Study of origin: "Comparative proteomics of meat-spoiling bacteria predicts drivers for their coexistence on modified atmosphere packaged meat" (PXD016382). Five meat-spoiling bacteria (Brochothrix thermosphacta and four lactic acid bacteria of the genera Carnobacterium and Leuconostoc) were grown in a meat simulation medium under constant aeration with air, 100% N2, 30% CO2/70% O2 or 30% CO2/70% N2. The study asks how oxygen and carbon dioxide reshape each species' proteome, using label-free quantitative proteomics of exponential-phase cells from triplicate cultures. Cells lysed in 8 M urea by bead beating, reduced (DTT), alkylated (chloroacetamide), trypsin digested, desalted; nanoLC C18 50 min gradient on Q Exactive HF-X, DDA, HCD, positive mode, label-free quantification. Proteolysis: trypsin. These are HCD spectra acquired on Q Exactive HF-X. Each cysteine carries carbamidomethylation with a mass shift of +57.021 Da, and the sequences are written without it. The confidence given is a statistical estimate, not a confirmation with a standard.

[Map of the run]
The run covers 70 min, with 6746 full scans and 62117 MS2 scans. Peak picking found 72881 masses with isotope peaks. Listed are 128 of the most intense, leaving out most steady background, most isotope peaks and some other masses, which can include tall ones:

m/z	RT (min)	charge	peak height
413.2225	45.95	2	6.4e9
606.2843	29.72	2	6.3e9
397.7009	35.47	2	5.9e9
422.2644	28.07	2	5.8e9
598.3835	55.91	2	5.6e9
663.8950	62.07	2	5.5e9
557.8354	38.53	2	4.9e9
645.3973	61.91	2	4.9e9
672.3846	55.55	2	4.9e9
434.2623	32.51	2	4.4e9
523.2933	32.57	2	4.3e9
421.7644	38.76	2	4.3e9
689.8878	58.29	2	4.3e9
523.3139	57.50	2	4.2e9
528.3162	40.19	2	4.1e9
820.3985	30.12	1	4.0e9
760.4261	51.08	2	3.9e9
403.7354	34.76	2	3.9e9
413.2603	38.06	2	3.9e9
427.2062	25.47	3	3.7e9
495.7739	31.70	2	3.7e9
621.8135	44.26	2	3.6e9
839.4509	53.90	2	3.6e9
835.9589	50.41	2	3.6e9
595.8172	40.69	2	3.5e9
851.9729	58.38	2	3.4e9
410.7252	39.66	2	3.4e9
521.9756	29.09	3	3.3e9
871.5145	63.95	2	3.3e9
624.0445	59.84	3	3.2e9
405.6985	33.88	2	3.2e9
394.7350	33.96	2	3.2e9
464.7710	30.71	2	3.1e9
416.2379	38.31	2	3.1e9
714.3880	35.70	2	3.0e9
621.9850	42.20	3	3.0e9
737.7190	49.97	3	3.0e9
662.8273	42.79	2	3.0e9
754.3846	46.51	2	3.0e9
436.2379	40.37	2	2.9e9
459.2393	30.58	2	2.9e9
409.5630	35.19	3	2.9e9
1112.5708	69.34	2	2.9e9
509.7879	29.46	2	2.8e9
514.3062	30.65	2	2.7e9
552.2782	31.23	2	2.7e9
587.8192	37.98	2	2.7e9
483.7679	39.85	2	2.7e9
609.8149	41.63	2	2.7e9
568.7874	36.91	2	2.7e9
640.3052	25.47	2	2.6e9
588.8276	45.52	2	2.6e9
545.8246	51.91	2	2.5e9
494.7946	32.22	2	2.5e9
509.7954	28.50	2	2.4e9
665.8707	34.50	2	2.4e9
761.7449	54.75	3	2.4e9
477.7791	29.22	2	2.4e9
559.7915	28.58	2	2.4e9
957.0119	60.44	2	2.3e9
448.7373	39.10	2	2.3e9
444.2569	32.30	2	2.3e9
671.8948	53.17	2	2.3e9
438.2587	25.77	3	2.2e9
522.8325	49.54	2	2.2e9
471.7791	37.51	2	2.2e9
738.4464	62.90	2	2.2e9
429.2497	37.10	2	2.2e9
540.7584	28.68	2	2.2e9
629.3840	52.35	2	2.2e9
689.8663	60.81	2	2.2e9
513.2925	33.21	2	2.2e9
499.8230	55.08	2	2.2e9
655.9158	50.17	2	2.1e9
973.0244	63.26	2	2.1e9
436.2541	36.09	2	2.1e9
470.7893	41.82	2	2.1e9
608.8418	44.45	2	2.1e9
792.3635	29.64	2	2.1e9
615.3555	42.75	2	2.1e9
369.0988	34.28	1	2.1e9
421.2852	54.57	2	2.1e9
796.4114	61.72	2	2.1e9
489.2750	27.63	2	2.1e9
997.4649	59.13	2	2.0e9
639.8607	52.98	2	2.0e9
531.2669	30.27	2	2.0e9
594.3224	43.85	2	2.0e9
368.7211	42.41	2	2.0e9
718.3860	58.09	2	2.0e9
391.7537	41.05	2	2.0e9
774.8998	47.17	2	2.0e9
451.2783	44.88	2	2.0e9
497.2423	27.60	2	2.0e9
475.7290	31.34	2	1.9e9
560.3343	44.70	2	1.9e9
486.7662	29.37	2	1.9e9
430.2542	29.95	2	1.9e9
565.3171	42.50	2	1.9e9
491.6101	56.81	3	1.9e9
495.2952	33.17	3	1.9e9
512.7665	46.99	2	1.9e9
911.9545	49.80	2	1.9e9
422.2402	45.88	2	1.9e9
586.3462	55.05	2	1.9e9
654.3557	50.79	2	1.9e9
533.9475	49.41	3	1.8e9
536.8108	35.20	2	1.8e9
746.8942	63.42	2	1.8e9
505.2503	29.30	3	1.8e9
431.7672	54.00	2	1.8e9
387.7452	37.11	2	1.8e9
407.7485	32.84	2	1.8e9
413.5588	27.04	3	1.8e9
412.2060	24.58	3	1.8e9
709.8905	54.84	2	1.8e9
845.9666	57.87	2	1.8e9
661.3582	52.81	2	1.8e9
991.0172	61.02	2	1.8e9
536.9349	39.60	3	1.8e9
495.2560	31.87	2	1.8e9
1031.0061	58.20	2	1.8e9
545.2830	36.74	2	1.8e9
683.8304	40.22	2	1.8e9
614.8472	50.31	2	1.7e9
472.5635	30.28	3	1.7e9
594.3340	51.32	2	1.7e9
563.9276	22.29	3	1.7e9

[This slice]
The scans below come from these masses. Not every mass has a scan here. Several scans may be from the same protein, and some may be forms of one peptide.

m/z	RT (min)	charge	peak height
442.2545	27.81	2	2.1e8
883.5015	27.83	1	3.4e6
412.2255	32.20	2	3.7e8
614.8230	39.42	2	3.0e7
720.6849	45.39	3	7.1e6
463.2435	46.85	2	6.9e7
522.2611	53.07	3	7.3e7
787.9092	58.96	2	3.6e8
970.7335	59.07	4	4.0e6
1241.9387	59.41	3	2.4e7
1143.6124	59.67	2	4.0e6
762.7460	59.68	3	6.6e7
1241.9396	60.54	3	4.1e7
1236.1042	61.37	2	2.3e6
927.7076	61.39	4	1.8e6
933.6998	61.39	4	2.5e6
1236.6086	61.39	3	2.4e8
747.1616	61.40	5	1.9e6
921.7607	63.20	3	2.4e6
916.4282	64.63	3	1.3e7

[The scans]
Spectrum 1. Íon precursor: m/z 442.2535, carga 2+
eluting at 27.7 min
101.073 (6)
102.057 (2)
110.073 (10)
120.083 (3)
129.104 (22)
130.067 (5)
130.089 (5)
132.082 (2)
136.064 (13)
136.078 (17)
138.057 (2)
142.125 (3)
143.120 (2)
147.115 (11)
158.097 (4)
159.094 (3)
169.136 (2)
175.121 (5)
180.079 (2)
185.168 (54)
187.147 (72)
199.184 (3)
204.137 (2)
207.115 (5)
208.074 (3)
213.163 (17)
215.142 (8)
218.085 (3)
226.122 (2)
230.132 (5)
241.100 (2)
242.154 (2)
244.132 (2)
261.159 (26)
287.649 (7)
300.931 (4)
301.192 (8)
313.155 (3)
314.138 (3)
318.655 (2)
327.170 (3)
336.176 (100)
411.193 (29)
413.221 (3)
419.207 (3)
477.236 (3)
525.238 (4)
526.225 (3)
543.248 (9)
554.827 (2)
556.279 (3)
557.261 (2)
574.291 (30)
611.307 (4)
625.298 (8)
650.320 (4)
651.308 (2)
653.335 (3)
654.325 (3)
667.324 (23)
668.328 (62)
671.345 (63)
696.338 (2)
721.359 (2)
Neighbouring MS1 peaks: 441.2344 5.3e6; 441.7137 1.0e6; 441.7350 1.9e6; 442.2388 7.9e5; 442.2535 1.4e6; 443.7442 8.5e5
Match: LVPPTDNK
Confidence: very high, 99%
Assigned peaks:
- 147.115: y1
- 261.159: y2
- 477.236: y4
- 574.291: y5
- 287.649: y5^2
- 671.345: y6
- 336.176: y6^2
- 213.163: b2
- 129.104: y1-H2O
- 130.089: y1-NH3
- 244.132: y2-NH3
- 556.279: y5-H2O
- 557.261: y5-NH3
- 653.335: y6-H2O
- 654.325: y6-NH3
- 327.170: y6-H2O^2
- 185.168: a2
- 314.138: int(PTD)
- 411.193: int(PPTD)
- 525.238: int(PPTDN)

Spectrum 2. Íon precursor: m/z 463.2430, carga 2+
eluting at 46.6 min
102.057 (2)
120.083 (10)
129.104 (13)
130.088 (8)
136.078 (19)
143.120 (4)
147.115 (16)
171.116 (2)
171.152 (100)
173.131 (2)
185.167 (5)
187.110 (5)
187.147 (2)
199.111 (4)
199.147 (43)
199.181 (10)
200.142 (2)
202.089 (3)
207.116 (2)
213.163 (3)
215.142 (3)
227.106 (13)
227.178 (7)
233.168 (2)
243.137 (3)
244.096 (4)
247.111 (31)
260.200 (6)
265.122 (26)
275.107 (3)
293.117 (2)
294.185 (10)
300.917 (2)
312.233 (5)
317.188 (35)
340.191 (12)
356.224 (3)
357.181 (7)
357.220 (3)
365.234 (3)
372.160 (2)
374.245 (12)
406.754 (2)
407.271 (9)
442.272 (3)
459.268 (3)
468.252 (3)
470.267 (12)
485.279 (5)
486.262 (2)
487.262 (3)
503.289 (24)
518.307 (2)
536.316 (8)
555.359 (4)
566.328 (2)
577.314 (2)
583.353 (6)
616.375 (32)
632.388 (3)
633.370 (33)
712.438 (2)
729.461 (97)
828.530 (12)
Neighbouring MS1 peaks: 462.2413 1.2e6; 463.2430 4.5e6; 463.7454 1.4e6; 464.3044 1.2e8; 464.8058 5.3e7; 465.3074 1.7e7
Match: EYPELFK
Confidence: very high, 99%
Assigned peaks:
- 147.115: y1
- 294.185: y2
- 407.271: y3
- 536.316: y4
- 633.370: y5
- 317.188: y5^2
- 293.117: b2
- 129.104: y1-H2O
- 130.088: y1-NH3
- 518.307: y4-H2O
- 275.107: b2-H2O
- 372.160: b3-H2O
- 102.057: a1
- 265.122: a2
- 340.191: int(PEL)
- 487.262: int(PELF)
- 120.083: F immonium
- 136.078: Y immonium

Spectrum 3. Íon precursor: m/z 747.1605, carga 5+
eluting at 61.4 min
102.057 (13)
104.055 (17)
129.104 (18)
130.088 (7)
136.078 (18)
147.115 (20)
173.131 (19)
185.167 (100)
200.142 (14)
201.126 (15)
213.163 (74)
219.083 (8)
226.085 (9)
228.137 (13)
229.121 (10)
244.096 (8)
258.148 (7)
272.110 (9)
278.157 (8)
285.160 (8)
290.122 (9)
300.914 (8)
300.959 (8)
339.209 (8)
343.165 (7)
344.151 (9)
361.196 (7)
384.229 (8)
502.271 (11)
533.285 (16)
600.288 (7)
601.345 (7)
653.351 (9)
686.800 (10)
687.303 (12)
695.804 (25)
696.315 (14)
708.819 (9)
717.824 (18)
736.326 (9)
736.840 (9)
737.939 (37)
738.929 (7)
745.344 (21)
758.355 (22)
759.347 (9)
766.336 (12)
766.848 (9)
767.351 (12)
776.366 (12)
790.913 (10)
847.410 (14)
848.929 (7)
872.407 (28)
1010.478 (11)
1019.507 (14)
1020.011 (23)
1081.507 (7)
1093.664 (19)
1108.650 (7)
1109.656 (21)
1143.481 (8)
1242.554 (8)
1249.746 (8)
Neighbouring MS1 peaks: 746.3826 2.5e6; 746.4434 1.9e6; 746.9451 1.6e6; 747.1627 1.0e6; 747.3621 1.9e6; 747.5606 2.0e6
Match: VLMSAVANAEHNYDLDVENLVISEAYANEGPTMK with an aluminium ion in place of three protons (+23.958 Da); the site is not settled
Confidence: low, 40%
Competing matches: something unlisted - low, 60%
Assigned peaks:
- 147.115: y1
- 278.157: y2
- 533.285: y5
- 776.366: y7
- 847.410: y8
- 1010.478: y9
- 1081.507: y10
- 717.824: y13^2
- 767.351: y14^2
- 213.163: b2
- 502.271: b5
- 601.345: b6
- 758.355: b14^2
- 872.407: b16^2
- 129.104: y1-H2O
- 130.088: y1-NH3
- 361.196: y3-H2O
- 759.347: y7-NH3
- 708.819: y13-H2O^2
- 185.167: a2
- 173.131: int(IS-CO)
- 200.142: int(NL-CO)
- 201.126: int(IS)
- 219.083: int(MS)
- 226.085: int(EN-H2O)
- 228.137: int(NL)
- 229.121: int(DL)
- 244.096: int(EN)
- 258.148: int(SAV)
- 272.110: int(MSA-H2O)
- 285.160: int(VAN)
- 290.122: int(MSA)
- 343.165: int(VEN)
- 344.151: int(DLD)
- 102.057: E immonium
- 104.055: M immonium
- 136.078: Y immonium

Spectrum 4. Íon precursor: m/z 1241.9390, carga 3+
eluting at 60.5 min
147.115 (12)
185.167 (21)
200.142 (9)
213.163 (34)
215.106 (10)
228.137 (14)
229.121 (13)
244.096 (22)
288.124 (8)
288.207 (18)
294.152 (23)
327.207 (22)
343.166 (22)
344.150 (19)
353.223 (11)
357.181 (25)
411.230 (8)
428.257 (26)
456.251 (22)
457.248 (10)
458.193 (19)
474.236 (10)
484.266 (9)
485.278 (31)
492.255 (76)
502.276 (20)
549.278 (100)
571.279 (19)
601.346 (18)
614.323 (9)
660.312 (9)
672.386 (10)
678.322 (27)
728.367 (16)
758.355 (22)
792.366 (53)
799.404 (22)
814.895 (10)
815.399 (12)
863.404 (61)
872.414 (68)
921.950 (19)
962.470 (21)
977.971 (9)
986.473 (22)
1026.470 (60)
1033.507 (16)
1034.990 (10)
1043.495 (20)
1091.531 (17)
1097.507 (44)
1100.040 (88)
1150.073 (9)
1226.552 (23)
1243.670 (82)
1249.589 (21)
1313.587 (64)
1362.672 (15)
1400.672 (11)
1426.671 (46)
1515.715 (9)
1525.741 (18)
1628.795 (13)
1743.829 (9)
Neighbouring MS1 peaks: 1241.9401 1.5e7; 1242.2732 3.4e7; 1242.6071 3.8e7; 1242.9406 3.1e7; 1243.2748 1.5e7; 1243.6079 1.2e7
Match: VLMSAVANAEHNYDLDVENLVISEAYANEGPTM[+15.9949]K
Confidence: very high, 99%
Assigned peaks:
- 147.115: y1
- 294.152: y2
- 492.255: y4
- 549.278: y5
- 678.322: y6
- 792.366: y7
- 863.404: y8
- 1026.470: y9
- 1097.507: y10
- 1226.552: y11
- 1313.587: y12
- 1426.671: y13
- 1525.741: y14
- 213.163: b2
- 502.276: b5
- 601.346: b6
- 672.386: b7
- 1400.672: b13
- 1515.715: b14
- 758.355: b14^2
- 1628.795: b15
- 814.895: b15^2
- 1743.829: b16
- 872.414: b16^2
- 921.950: b17^2
- 986.473: b18^2
- 1043.495: b19^2
- 1100.040: b20^2
- 428.257: y4-CH4SO
- 485.278: y5-CH4SO
- 614.323: y6-CH4SO
- 660.312: y6-H2O
- 728.367: y7-CH4SO
- 799.404: y8-CH4SO
- 962.470: y9-CH4SO
- 1033.507: y10-CH4SO
- 1249.589: y12-CH4SO
- 1362.672: y13-CH4SO
- 484.266: b5-H2O
- 1034.990: b19-NH3^2
- 1091.531: b20-NH3^2
- 185.167: a2
- 200.142: int(NL-CO)
- 215.106: int(DV)
- 228.137: int(NL)
- 229.121: int(DL)
- 244.096: int(EN)
- 288.124: int(SEA)
- 327.207: int(NLV)
- 343.166: int(VEN)
- 344.150: int(DLD)
- 357.181: int(ENL)
- 456.251: int(VENL)
- 458.193: int(DVEN)
- 815.399: b15^2 isotope

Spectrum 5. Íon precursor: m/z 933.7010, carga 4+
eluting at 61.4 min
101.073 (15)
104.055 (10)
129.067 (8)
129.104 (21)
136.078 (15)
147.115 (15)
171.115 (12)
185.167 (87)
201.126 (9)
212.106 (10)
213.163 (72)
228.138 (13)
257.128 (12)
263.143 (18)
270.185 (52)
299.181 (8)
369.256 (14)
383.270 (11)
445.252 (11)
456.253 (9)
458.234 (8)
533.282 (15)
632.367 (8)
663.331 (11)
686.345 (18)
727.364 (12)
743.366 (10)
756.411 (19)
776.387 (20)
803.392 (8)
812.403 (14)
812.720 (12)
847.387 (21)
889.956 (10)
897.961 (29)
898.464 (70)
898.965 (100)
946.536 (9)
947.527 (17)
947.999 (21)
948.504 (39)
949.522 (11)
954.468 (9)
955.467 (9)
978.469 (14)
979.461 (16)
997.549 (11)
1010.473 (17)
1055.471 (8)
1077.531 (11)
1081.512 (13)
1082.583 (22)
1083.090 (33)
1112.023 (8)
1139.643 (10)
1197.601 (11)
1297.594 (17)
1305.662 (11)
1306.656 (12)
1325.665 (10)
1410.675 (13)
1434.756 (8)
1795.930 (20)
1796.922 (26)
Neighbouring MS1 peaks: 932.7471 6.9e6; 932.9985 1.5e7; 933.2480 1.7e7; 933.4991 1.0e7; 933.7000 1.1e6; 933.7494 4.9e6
Match: VLMSAVANAEHNYDLDVENLVISEAYANEGPTMK + an aluminium ion in place of three protons (+23.958 Da) (site open)
Confidence: low, 40%
Competing matches: something unlisted - low, 60%
Assigned peaks:
- 147.115: y1
- 533.282: y5
- 1081.512: y10
- 1297.594: y12
- 1410.675: y13
- 213.163: b2
- 1010.473: b10
- 1055.471: b19^2
- 1112.023: b20^2
- 129.104: y1-H2O
- 185.167: a2
- 257.128: int(ANA)
- 456.253: int(VENL)
- 104.055: M immonium
- 136.078: Y immonium

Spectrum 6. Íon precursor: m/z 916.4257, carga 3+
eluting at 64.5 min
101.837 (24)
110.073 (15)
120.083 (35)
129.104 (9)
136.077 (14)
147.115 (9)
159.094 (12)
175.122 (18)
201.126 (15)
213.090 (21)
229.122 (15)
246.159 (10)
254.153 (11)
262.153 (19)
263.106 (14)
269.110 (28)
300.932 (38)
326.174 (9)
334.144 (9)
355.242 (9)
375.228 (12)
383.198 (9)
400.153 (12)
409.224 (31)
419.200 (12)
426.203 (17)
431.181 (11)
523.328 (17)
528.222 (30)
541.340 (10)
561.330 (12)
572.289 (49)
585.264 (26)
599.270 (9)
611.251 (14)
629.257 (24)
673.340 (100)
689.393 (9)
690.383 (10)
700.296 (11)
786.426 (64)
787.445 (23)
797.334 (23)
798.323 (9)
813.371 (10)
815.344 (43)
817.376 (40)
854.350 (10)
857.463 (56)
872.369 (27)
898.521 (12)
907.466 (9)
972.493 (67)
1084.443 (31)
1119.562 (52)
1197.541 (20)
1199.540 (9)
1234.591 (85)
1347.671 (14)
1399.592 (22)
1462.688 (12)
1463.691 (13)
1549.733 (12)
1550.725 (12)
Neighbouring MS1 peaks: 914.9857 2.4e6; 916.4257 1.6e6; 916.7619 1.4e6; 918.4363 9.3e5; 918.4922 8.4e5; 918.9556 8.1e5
Match: MHMQTWGPDLSDIDFDAITYFSR as its M+1 isotope
Confidence: very high, 99%
Assigned peaks:
- 175.122: y1
- 262.153: y2
- 409.224: y3
- 572.289: y4
- 673.340: y5
- 786.426: y6
- 857.463: y7
- 972.493: y8
- 1119.562: y9
- 1234.591: y10
- 1347.671: y11
- 1462.688: y12
- 1549.733: y13
- 269.110: b2
- 400.153: b3
- 629.257: b5
- 815.344: b6
- 872.369: b7
- 1084.443: b9
- 1197.541: b10
- 599.270: b10^2
- 1399.592: b12
- 700.296: b12^2
- 611.251: b5-H2O
- 797.334: b6-H2O
- 798.323: b6-NH3
- 854.350: b7-H2O
- 201.126: int(LS)
- 213.090: int(PD)
- 229.122: int(DL)
- 263.106: int(DF)
- 326.174: int(PDL)
- 334.144: int(FDA)
- 383.198: int(GPDL)
- 431.181: int(DLSD)
- 110.073: H immonium
- 120.083: F immonium
- 136.077: Y immonium
- 159.094: W immonium
- 1463.691: y12 isotope
- 1550.725: y13 isotope

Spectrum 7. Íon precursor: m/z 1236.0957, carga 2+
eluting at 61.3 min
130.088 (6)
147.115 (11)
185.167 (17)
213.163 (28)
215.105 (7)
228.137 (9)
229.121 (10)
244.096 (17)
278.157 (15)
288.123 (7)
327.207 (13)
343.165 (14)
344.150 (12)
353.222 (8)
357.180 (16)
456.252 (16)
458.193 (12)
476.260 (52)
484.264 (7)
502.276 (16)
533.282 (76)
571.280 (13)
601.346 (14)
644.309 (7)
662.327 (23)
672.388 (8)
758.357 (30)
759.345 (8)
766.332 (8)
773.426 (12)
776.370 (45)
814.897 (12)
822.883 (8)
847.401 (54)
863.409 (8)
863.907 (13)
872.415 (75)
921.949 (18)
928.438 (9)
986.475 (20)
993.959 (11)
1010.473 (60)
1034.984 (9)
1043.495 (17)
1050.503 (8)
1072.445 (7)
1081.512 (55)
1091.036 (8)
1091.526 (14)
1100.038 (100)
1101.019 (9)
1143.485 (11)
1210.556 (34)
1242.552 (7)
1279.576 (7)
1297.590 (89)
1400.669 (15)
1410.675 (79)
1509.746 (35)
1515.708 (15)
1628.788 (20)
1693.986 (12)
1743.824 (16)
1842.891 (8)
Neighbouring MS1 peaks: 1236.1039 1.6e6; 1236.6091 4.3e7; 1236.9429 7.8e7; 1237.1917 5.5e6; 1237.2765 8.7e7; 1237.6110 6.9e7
Match: YDLDVENLVISEAYANEGPTMK
Confidence: very high, 99%
Assigned peaks:
- 147.115: y1
- 278.157: y2
- 476.260: y4
- 533.282: y5
- 662.327: y6
- 776.370: y7
- 847.401: y8
- 1010.473: y9
- 1081.512: y10
- 1210.556: y11
- 1297.590: y12
- 1410.675: y13
- 1509.746: y14
- 130.088: y1-NH3
- 644.309: y6-H2O
- 758.357: y7-H2O
- 759.345: y7-NH3
- 1279.576: y12-H2O
- 185.167: int(LV-CO)
- 213.163: int(LV)
- 215.105: int(DV)
- 228.137: int(NL)
- 229.121: int(DL)
- 244.096: int(EN)
- 288.123: int(SEA)
- 327.207: int(NLV)
- 343.165: int(VEN)
- 344.150: int(DLD)
- 357.180: int(ENL)
- 456.252: int(VENL)
- 458.193: int(DVEN)

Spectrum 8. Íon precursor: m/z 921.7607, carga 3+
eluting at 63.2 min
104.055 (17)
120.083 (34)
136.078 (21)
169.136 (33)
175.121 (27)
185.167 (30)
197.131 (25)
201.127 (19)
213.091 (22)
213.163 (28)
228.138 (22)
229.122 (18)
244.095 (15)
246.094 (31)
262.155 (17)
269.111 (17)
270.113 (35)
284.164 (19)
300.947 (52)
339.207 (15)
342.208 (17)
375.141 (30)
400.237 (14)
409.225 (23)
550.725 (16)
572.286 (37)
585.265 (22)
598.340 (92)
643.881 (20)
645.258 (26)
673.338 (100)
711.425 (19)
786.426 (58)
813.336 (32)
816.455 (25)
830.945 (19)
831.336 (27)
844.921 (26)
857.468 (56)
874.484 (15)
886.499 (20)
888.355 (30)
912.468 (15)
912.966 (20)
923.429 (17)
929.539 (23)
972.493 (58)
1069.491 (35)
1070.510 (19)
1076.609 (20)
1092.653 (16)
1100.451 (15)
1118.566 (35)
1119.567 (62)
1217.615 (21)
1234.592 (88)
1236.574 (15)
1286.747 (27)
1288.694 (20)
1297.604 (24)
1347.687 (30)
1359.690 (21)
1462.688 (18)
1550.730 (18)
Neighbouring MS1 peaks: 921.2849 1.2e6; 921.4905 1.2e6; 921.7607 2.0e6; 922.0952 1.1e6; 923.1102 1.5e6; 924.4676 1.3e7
Match: MHM[+15.9949]QTWGPDLSDIDFDAITYFSR as its M+1 isotope
Confidence: high, 90%
Competing matches: M[+15.9949]HMQTWGPDLSDIDFDAITYFSR as its M+1 isotope - very low, 5%
The doubt is over which residue is modified.
Assigned peaks (first sequence):
- 175.121: y1
- 262.155: y2
- 409.225: y3
- 572.286: y4
- 673.338: y5
- 786.426: y6
- 857.468: y7
- 972.493: y8
- 1119.567: y9
- 1234.592: y10
- 1347.687: y11
- 269.111: b2
- 645.258: b5
- 831.336: b6
- 888.355: b7
- 1100.451: b9
- 550.725: b9^2
- 813.336: b6-H2O
- 201.127: int(LS)
- 213.091: int(PD)
- 229.122: int(DL)
- 270.113: int(GPD)
- 104.055: M immonium
- 120.083: F immonium
- 136.078: Y immonium

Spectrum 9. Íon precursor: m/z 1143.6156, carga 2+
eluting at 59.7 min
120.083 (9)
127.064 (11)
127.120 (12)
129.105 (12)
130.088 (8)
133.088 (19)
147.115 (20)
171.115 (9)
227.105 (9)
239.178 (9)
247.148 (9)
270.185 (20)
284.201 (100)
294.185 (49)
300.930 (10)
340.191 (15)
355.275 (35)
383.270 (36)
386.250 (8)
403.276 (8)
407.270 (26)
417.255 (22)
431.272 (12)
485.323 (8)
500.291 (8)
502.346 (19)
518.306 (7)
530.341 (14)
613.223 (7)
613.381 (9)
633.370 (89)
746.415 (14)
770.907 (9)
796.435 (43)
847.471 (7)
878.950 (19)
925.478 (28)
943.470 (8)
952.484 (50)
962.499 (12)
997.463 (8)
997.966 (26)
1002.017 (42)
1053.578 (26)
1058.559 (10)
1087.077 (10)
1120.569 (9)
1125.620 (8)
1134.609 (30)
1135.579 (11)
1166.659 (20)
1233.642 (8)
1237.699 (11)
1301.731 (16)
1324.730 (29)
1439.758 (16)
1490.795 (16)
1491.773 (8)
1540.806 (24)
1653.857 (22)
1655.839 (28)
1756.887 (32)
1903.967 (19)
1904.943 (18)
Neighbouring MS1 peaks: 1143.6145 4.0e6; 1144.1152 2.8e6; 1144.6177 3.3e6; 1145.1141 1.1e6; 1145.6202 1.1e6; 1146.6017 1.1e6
Relative to scan 2, this peptide measures about 1360.75 Da heavier. Recurring here: scan 2's y1, y2, y3 and y5. Moved by the same mass: scan 2's b2 to 1653.857 (b15 here).
Match: LGIVFTDTDSALKEYPELFK
Confidence: very high, 99%
Assigned peaks:
- 147.115: y1
- 294.185: y2
- 407.270: y3
- 633.370: y5
- 796.435: y6
- 925.478: y7
- 1053.578: y8
- 1166.659: y9
- 1237.699: y10
- 1324.730: y11
- 1439.758: y12
- 1540.806: y13
- 770.907: y13^2
- 1655.839: y14
- 1756.887: y15
- 878.950: y15^2
- 1903.967: y16
- 952.484: y16^2
- 1002.017: y17^2
- 1058.559: y18^2
- 1087.077: y19^2
- 171.115: b2
- 284.201: b3
- 383.270: b4
- 530.341: b5
- 746.415: b7
- 847.471: b8
- 962.499: b9
- 1120.569: b11
- 1233.642: b12
- 1490.795: b14
- 1653.857: b15
- 129.105: y1-H2O
- 130.088: y1-NH3
- 518.306: y4-H2O
- 943.470: y16-H2O^2
- 613.381: b6-H2O
- 355.275: a4
- 502.346: a5
- 1134.609: prec-H2O^2
- 227.105: int(PE)
- 247.148: int(VF)
- 270.185: int(GIV)
- 340.191: int(PEL)
- 417.255: int(GIVF)
- 120.083: F immonium

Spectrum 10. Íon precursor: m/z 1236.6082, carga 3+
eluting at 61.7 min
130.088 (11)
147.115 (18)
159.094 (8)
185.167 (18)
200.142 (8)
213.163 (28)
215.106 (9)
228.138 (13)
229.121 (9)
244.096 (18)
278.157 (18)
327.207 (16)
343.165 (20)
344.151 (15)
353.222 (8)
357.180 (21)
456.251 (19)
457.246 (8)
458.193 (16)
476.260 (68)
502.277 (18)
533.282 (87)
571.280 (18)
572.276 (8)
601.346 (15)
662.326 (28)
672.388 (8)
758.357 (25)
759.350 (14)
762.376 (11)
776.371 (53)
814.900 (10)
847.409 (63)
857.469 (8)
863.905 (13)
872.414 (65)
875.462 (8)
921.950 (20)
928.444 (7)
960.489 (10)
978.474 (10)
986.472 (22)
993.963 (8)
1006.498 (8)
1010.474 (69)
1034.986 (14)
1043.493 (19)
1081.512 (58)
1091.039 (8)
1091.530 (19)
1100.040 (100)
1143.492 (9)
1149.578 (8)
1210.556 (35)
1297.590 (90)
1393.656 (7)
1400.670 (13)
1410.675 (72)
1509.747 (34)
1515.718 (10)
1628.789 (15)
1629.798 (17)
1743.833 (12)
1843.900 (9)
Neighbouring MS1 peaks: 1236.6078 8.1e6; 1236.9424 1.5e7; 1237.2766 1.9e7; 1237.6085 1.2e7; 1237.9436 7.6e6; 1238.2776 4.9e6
Compared with scan 4, this peptide measures about 15.99 Da lighter. Recurring here: that scan's b15^2, b16, b16^2, b17^2, b18^2, b19^2, b20^2 and y1. Moved by the same mass: that scan's y2 to 278.157, y4 to 476.260, y5 to 533.282, y6 to 662.326, y7 to 776.371.
Match: VLMSAVANAEHNYDLDVENLVISEAYANEGPTMK
Confidence: very high, 99%
Assigned peaks:
- 147.115: y1
- 278.157: y2
- 476.260: y4
- 533.282: y5
- 662.326: y6
- 776.371: y7
- 847.409: y8
- 1010.474: y9
- 1081.512: y10
- 1210.556: y11
- 1297.590: y12
- 1410.675: y13
- 1509.747: y14
- 213.163: b2
- 502.277: b5
- 601.346: b6
- 672.388: b7
- 857.469: b9
- 1400.670: b13
- 1515.718: b14
- 758.357: b14^2
- 1628.789: b15
- 814.900: b15^2
- 1743.833: b16
- 872.414: b16^2
- 921.950: b17^2
- 986.472: b18^2
- 1043.493: b19^2
- 1100.040: b20^2
- 1149.578: b21^2
- 130.088: y1-NH3
- 759.350: y7-NH3
- 1393.656: y13-NH3
- 863.905: b16-NH3^2
- 1034.986: b19-NH3^2
- 1091.039: b20-H2O^2
- 1091.530: b20-NH3^2
- 185.167: a2
- 200.142: int(NL-CO)
- 215.106: int(DV)
- 228.138: int(NL)
- 229.121: int(DL)
- 244.096: int(EN)
- 327.207: int(NLV)
- 343.165: int(VEN)
- 344.151: int(DLD)
- 357.180: int(ENL)
- 456.251: int(VENL)
- 458.193: int(DVEN)
- 1629.798: b15 isotope

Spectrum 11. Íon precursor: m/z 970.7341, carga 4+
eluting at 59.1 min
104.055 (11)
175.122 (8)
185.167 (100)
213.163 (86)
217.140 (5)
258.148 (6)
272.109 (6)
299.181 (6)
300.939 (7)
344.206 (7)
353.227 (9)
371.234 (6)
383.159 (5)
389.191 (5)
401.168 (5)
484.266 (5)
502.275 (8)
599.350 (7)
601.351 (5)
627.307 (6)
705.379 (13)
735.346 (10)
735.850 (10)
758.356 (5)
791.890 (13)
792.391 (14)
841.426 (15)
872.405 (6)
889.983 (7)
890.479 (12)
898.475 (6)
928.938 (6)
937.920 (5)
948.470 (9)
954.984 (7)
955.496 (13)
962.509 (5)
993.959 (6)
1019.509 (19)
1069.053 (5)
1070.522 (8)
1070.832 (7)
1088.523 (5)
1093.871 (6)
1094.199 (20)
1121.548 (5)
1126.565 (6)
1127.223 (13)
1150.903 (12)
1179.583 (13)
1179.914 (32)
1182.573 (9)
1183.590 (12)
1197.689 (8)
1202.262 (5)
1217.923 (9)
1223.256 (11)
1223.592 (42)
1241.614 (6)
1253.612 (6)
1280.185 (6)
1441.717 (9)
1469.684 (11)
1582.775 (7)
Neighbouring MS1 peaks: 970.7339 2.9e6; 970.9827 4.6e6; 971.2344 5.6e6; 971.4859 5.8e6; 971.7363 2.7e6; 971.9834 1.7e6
Relative to scan 4, this peptide measures about 156.11 Da heavier. Shared peaks include that scan's b2, b5, b6, b14^2 and b16^2. Moved by the same mass: that scan's y5 to 705.379 (y6 here), y7 to 948.470 (y8 here), y8 to 1019.509 (y9 here), y9 to 1182.573 (y10 here), y10 to 1253.612 (y11 here).
Match: VLMSAVANAEHNYDLDVENLVISEAYANEGPTM[+15.9949]KR
Confidence: high, 90%
Assigned peaks:
- 175.122: y1
- 705.379: y6
- 948.470: y8
- 1019.509: y9
- 1182.573: y10
- 1253.612: y11
- 627.307: y11^2
- 1469.684: y13
- 735.346: y13^2
- 1582.775: y14
- 791.890: y14^2
- 841.426: y15^2
- 954.984: y17^2
- 1069.053: y19^2
- 1126.565: y20^2
- 1093.871: y29^3
- 1179.583: y32^3
- 1223.256: y33^3
- 213.163: b2
- 344.206: b3
- 502.275: b5
- 601.351: b6
- 758.356: b14^2
- 872.405: b16^2
- 484.266: b5-H2O
- 185.167: a2
- 258.148: int(SAV)
- 389.191: int(MSAV)
- 104.055: M immonium
- 735.850: y13^2 isotope
- 792.391: y14^2 isotope
- 1094.199: y29^3 isotope
- 1179.914: y32^3 isotope
- 1223.592: y33^3 isotope

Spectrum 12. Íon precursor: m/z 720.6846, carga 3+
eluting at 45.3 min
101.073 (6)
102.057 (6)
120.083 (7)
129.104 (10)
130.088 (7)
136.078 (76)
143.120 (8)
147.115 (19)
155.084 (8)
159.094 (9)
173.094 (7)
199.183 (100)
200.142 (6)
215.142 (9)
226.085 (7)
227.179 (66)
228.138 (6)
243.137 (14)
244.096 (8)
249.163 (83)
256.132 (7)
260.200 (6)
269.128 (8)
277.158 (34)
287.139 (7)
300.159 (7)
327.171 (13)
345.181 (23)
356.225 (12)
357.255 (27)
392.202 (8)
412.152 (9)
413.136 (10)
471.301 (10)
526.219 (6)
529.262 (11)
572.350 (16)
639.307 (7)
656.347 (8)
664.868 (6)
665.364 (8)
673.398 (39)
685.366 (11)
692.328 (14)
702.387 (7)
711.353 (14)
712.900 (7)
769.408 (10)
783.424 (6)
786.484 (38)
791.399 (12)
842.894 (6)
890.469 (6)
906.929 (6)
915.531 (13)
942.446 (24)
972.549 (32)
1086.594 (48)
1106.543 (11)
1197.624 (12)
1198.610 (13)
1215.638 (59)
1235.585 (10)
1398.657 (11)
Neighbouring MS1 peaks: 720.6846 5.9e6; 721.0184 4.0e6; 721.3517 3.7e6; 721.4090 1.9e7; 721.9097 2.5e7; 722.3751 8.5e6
Match: YLAGASAQYESEVVYHNMK
Confidence: very high, 99%
Assigned peaks:
- 147.115: y1
- 392.202: y3
- 529.262: y4
- 692.328: y5
- 791.399: y6
- 890.469: y7
- 1106.543: y9
- 1235.585: y10
- 1398.657: y11
- 842.894: y14^2
- 906.929: y16^2
- 942.446: y17^2
- 277.158: b2
- 129.104: y1-H2O
- 130.088: y1-NH3
- 249.163: a2
- 269.128: int(SAQ-H2O)
- 287.139: int(SAQ)
- 101.073: Q immonium
- 102.057: E immonium
- 136.078: Y immonium

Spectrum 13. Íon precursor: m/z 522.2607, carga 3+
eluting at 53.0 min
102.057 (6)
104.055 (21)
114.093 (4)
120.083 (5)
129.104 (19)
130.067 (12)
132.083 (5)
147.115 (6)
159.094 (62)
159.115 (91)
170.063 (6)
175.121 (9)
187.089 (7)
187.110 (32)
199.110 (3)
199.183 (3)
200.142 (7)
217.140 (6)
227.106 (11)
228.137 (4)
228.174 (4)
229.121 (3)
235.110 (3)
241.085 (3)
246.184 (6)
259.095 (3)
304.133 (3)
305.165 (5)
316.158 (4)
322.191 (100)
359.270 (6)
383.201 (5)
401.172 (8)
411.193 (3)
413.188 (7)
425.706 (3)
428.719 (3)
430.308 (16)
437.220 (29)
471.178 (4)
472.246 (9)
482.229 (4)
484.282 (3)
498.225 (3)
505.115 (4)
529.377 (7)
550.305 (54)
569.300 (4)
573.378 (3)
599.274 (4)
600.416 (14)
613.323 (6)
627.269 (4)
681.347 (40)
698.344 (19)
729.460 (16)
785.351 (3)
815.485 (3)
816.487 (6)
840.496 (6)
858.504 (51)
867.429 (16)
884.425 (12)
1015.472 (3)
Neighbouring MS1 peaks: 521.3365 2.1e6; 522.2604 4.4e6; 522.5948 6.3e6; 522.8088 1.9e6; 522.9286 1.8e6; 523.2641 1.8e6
Match: VKDEPEWMLDFR
Confidence: very high, 99%
Assigned peaks:
- 175.121: y1
- 322.191: y2
- 437.220: y3
- 550.305: y4
- 681.347: y5
- 867.429: y6
- 228.174: b2
- 472.246: b4
- 569.300: b5
- 698.344: b6
- 884.425: b7
- 1015.472: b8
- 305.165: y2-NH3
- 425.706: y6-NH3^2
- 199.110: int(EP-CO)
- 227.106: int(EP)
- 229.121: int(LD)
- 413.188: int(PEW)
- 471.178: int(DEPE)
- 102.057: E immonium
- 104.055: M immonium
- 120.083: F immonium
- 159.094: W immonium

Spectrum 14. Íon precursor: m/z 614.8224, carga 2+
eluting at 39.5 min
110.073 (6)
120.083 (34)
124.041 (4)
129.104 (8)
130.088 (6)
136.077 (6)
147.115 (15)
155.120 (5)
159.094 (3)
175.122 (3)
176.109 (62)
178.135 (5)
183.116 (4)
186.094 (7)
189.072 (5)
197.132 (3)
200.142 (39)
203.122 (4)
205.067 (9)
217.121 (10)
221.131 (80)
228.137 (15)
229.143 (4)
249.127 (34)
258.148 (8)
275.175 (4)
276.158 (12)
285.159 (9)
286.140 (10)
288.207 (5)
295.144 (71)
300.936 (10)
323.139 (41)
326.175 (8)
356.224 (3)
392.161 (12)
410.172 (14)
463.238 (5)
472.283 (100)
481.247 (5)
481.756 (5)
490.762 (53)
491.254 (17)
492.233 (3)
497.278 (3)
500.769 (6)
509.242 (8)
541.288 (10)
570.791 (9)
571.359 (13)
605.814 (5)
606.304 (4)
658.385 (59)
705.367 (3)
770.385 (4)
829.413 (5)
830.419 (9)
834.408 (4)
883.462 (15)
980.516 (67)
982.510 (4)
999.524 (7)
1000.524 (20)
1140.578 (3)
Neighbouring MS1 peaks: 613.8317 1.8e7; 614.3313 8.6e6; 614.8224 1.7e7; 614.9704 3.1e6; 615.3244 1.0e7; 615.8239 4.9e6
Match: FTPN[-17.0265]GASVPVEK
Confidence: moderate, 70%
Competing matches: something unlisted - very low, 30%
Assigned peaks:
- 147.115: y1
- 276.158: y2
- 472.283: y4
- 658.385: y6
- 883.462: y9
- 980.516: y10
- 490.762: y10^2
- 541.288: y11^2
- 249.127: b2
- 129.104: y1-H2O
- 130.088: y1-NH3
- 258.148: y2-H2O
- 481.756: y10-H2O^2
- 221.131: a2
- 605.814: prec-H2O^2
- 606.304: prec-NH3^2
- 197.132: int(VP)
- 323.139: int(PN[-17.0265]GA)
- 326.175: int(PVE)
- 410.172: int(PN[-17.0265]GAS)
- 509.242: int(PN[-17.0265]GASV)
- 120.083: F immonium

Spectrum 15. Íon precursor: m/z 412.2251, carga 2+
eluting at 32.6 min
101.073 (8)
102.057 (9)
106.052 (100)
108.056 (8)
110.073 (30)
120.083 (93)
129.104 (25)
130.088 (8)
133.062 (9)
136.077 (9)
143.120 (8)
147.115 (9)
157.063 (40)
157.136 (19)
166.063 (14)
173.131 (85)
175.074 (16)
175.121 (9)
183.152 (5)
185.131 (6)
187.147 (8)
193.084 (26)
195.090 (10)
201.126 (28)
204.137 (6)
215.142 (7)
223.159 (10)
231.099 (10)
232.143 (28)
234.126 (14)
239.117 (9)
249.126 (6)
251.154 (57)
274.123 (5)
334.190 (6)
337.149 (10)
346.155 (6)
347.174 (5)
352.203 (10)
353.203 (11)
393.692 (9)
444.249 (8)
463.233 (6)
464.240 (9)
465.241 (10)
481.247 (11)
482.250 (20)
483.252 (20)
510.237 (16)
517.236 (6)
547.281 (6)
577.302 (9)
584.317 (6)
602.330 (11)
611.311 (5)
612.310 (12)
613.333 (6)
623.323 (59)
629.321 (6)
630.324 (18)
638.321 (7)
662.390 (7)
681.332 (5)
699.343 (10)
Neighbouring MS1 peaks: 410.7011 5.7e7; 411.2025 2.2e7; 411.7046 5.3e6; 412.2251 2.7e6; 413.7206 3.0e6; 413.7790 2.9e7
Match: none found

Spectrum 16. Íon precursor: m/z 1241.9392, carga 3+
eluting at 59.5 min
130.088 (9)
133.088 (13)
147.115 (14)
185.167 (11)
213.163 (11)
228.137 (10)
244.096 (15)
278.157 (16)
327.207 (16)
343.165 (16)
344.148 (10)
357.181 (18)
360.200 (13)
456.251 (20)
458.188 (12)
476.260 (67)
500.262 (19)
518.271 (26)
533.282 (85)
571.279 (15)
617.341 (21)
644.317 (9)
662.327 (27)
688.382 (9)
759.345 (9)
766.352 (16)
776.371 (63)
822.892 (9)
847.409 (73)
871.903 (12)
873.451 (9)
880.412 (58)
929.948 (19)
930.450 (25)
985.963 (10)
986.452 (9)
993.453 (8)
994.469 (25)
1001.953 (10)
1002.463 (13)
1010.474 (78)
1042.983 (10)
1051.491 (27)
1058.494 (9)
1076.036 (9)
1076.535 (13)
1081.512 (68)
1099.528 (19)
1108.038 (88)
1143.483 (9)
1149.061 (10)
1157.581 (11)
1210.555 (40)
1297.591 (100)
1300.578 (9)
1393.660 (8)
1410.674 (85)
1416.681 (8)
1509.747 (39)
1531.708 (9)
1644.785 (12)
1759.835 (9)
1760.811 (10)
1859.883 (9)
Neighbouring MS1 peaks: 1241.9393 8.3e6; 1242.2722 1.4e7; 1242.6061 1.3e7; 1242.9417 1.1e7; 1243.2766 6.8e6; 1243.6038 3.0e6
Against scan 10, the neutral mass is about 15.99 Da heavier. The peaks in common include that scan's y7, y8, y9, y10, y11, y12, y13 and y14. Moved by the same mass: scan 10's b5 to 518.271, b6 to 617.341, b7 to 688.382, b13 to 1416.681, b14 to 1531.708.
Match: VLM[+15.9949]SAVANAEHNYDLDVENLVISEAYANEGPTMK
Confidence: very high, 99%
Assigned peaks:
- 147.115: y1
- 278.157: y2
- 476.260: y4
- 533.282: y5
- 662.327: y6
- 776.371: y7
- 847.409: y8
- 1010.474: y9
- 1081.512: y10
- 1210.555: y11
- 1297.591: y12
- 1410.674: y13
- 1509.747: y14
- 213.163: b2
- 360.200: b3
- 518.271: b5
- 617.341: b6
- 688.382: b7
- 1416.681: b13
- 1531.708: b14
- 766.352: b14^2
- 1644.785: b15
- 822.892: b15^2
- 880.412: b16^2
- 929.948: b17^2
- 994.469: b18^2
- 1051.491: b19^2
- 1108.038: b20^2
- 130.088: y1-NH3
- 644.317: y6-H2O
- 759.345: y7-NH3
- 993.453: y9-NH3
- 1393.660: y13-NH3
- 500.262: b5-H2O
- 871.903: b16-NH3^2
- 985.963: b18-NH3^2
- 1042.983: b19-NH3^2
- 1099.528: b20-NH3^2
- 1149.061: b21-NH3^2
- 185.167: a2
- 228.137: int(NL)
- 244.096: int(EN)
- 327.207: int(NLV)
- 343.165: int(VEN)
- 344.148: int(DLD)
- 357.181: int(ENL)
- 456.251: int(VENL)
- 930.450: b17^2 isotope

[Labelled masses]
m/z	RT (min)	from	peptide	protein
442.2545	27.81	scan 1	LVPPTDNK	sufB
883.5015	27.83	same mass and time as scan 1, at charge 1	LVPPTDNK	sufB
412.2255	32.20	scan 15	unknown	-
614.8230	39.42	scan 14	FTPN[-17.0265]GASVPVEK (uncertain)	rplV, if the peptide is right
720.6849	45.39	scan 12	YLAGASAQYESEVVYHNMK	sufB
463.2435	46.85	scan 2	EYPELFK	sufB
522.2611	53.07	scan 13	VKDEPEWMLDFR	sufB
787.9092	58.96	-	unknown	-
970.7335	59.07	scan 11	VLMSAVANAEHNYDLDVENLVISEAYANEGPTM[+15.9949]KR	rplV
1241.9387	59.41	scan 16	VLM[+15.9949]SAVANAEHNYDLDVENLVISEAYANEGPTMK	rplV
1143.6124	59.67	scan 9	LGIVFTDTDSALKEYPELFK	sufB
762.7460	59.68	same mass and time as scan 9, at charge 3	LGIVFTDTDSALKEYPELFK	sufB
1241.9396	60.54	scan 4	VLMSAVANAEHNYDLDVENLVISEAYANEGPTM[+15.9949]K	rplV
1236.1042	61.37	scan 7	YDLDVENLVISEAYANEGPTMK	rplV
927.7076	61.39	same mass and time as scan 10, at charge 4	VLMSAVANAEHNYDLDVENLVISEAYANEGPTMK	rplV
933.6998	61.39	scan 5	VLMSAVANAEHNYDLDVENLVISEAYANEGPTMK + an aluminium ion in place of three protons (+23.958 Da) (site open) (only a guess)	rplV, if the peptide is right
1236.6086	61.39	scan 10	VLMSAVANAEHNYDLDVENLVISEAYANEGPTMK	rplV
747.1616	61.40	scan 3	VLMSAVANAEHNYDLDVENLVISEAYANEGPTMK plus an aluminium ion in place of three protons (+23.958 Da), site not determined (only a guess)	rplV, if the peptide is right
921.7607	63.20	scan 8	MHM[+15.9949]QTWGPDLSDIDFDAITYFSR as its M+1 isotope (site uncertain)	sufB
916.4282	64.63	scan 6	MHMQTWGPDLSDIDFDAITYFSR as its M+1 isotope	sufB

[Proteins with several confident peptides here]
- Scans 1, 2, 6, 8, 9, 12 and 13: 6 peptides of Fe-S cluster assembly protein SufB (sufB, A0AAW8RE25). These scans cover residues 39-50, 60-82, 114-132, 138-157 and 163-170 of its 464 residues.
- Scans 4, 7, 10, 11 and 16: 3 peptides of Large ribosomal subunit protein uL22 (rplV, A0A2R7ZTU6). These scans cover residues 55-89 of its 118 residues. Scans 3, 5 and 14 may belong here too.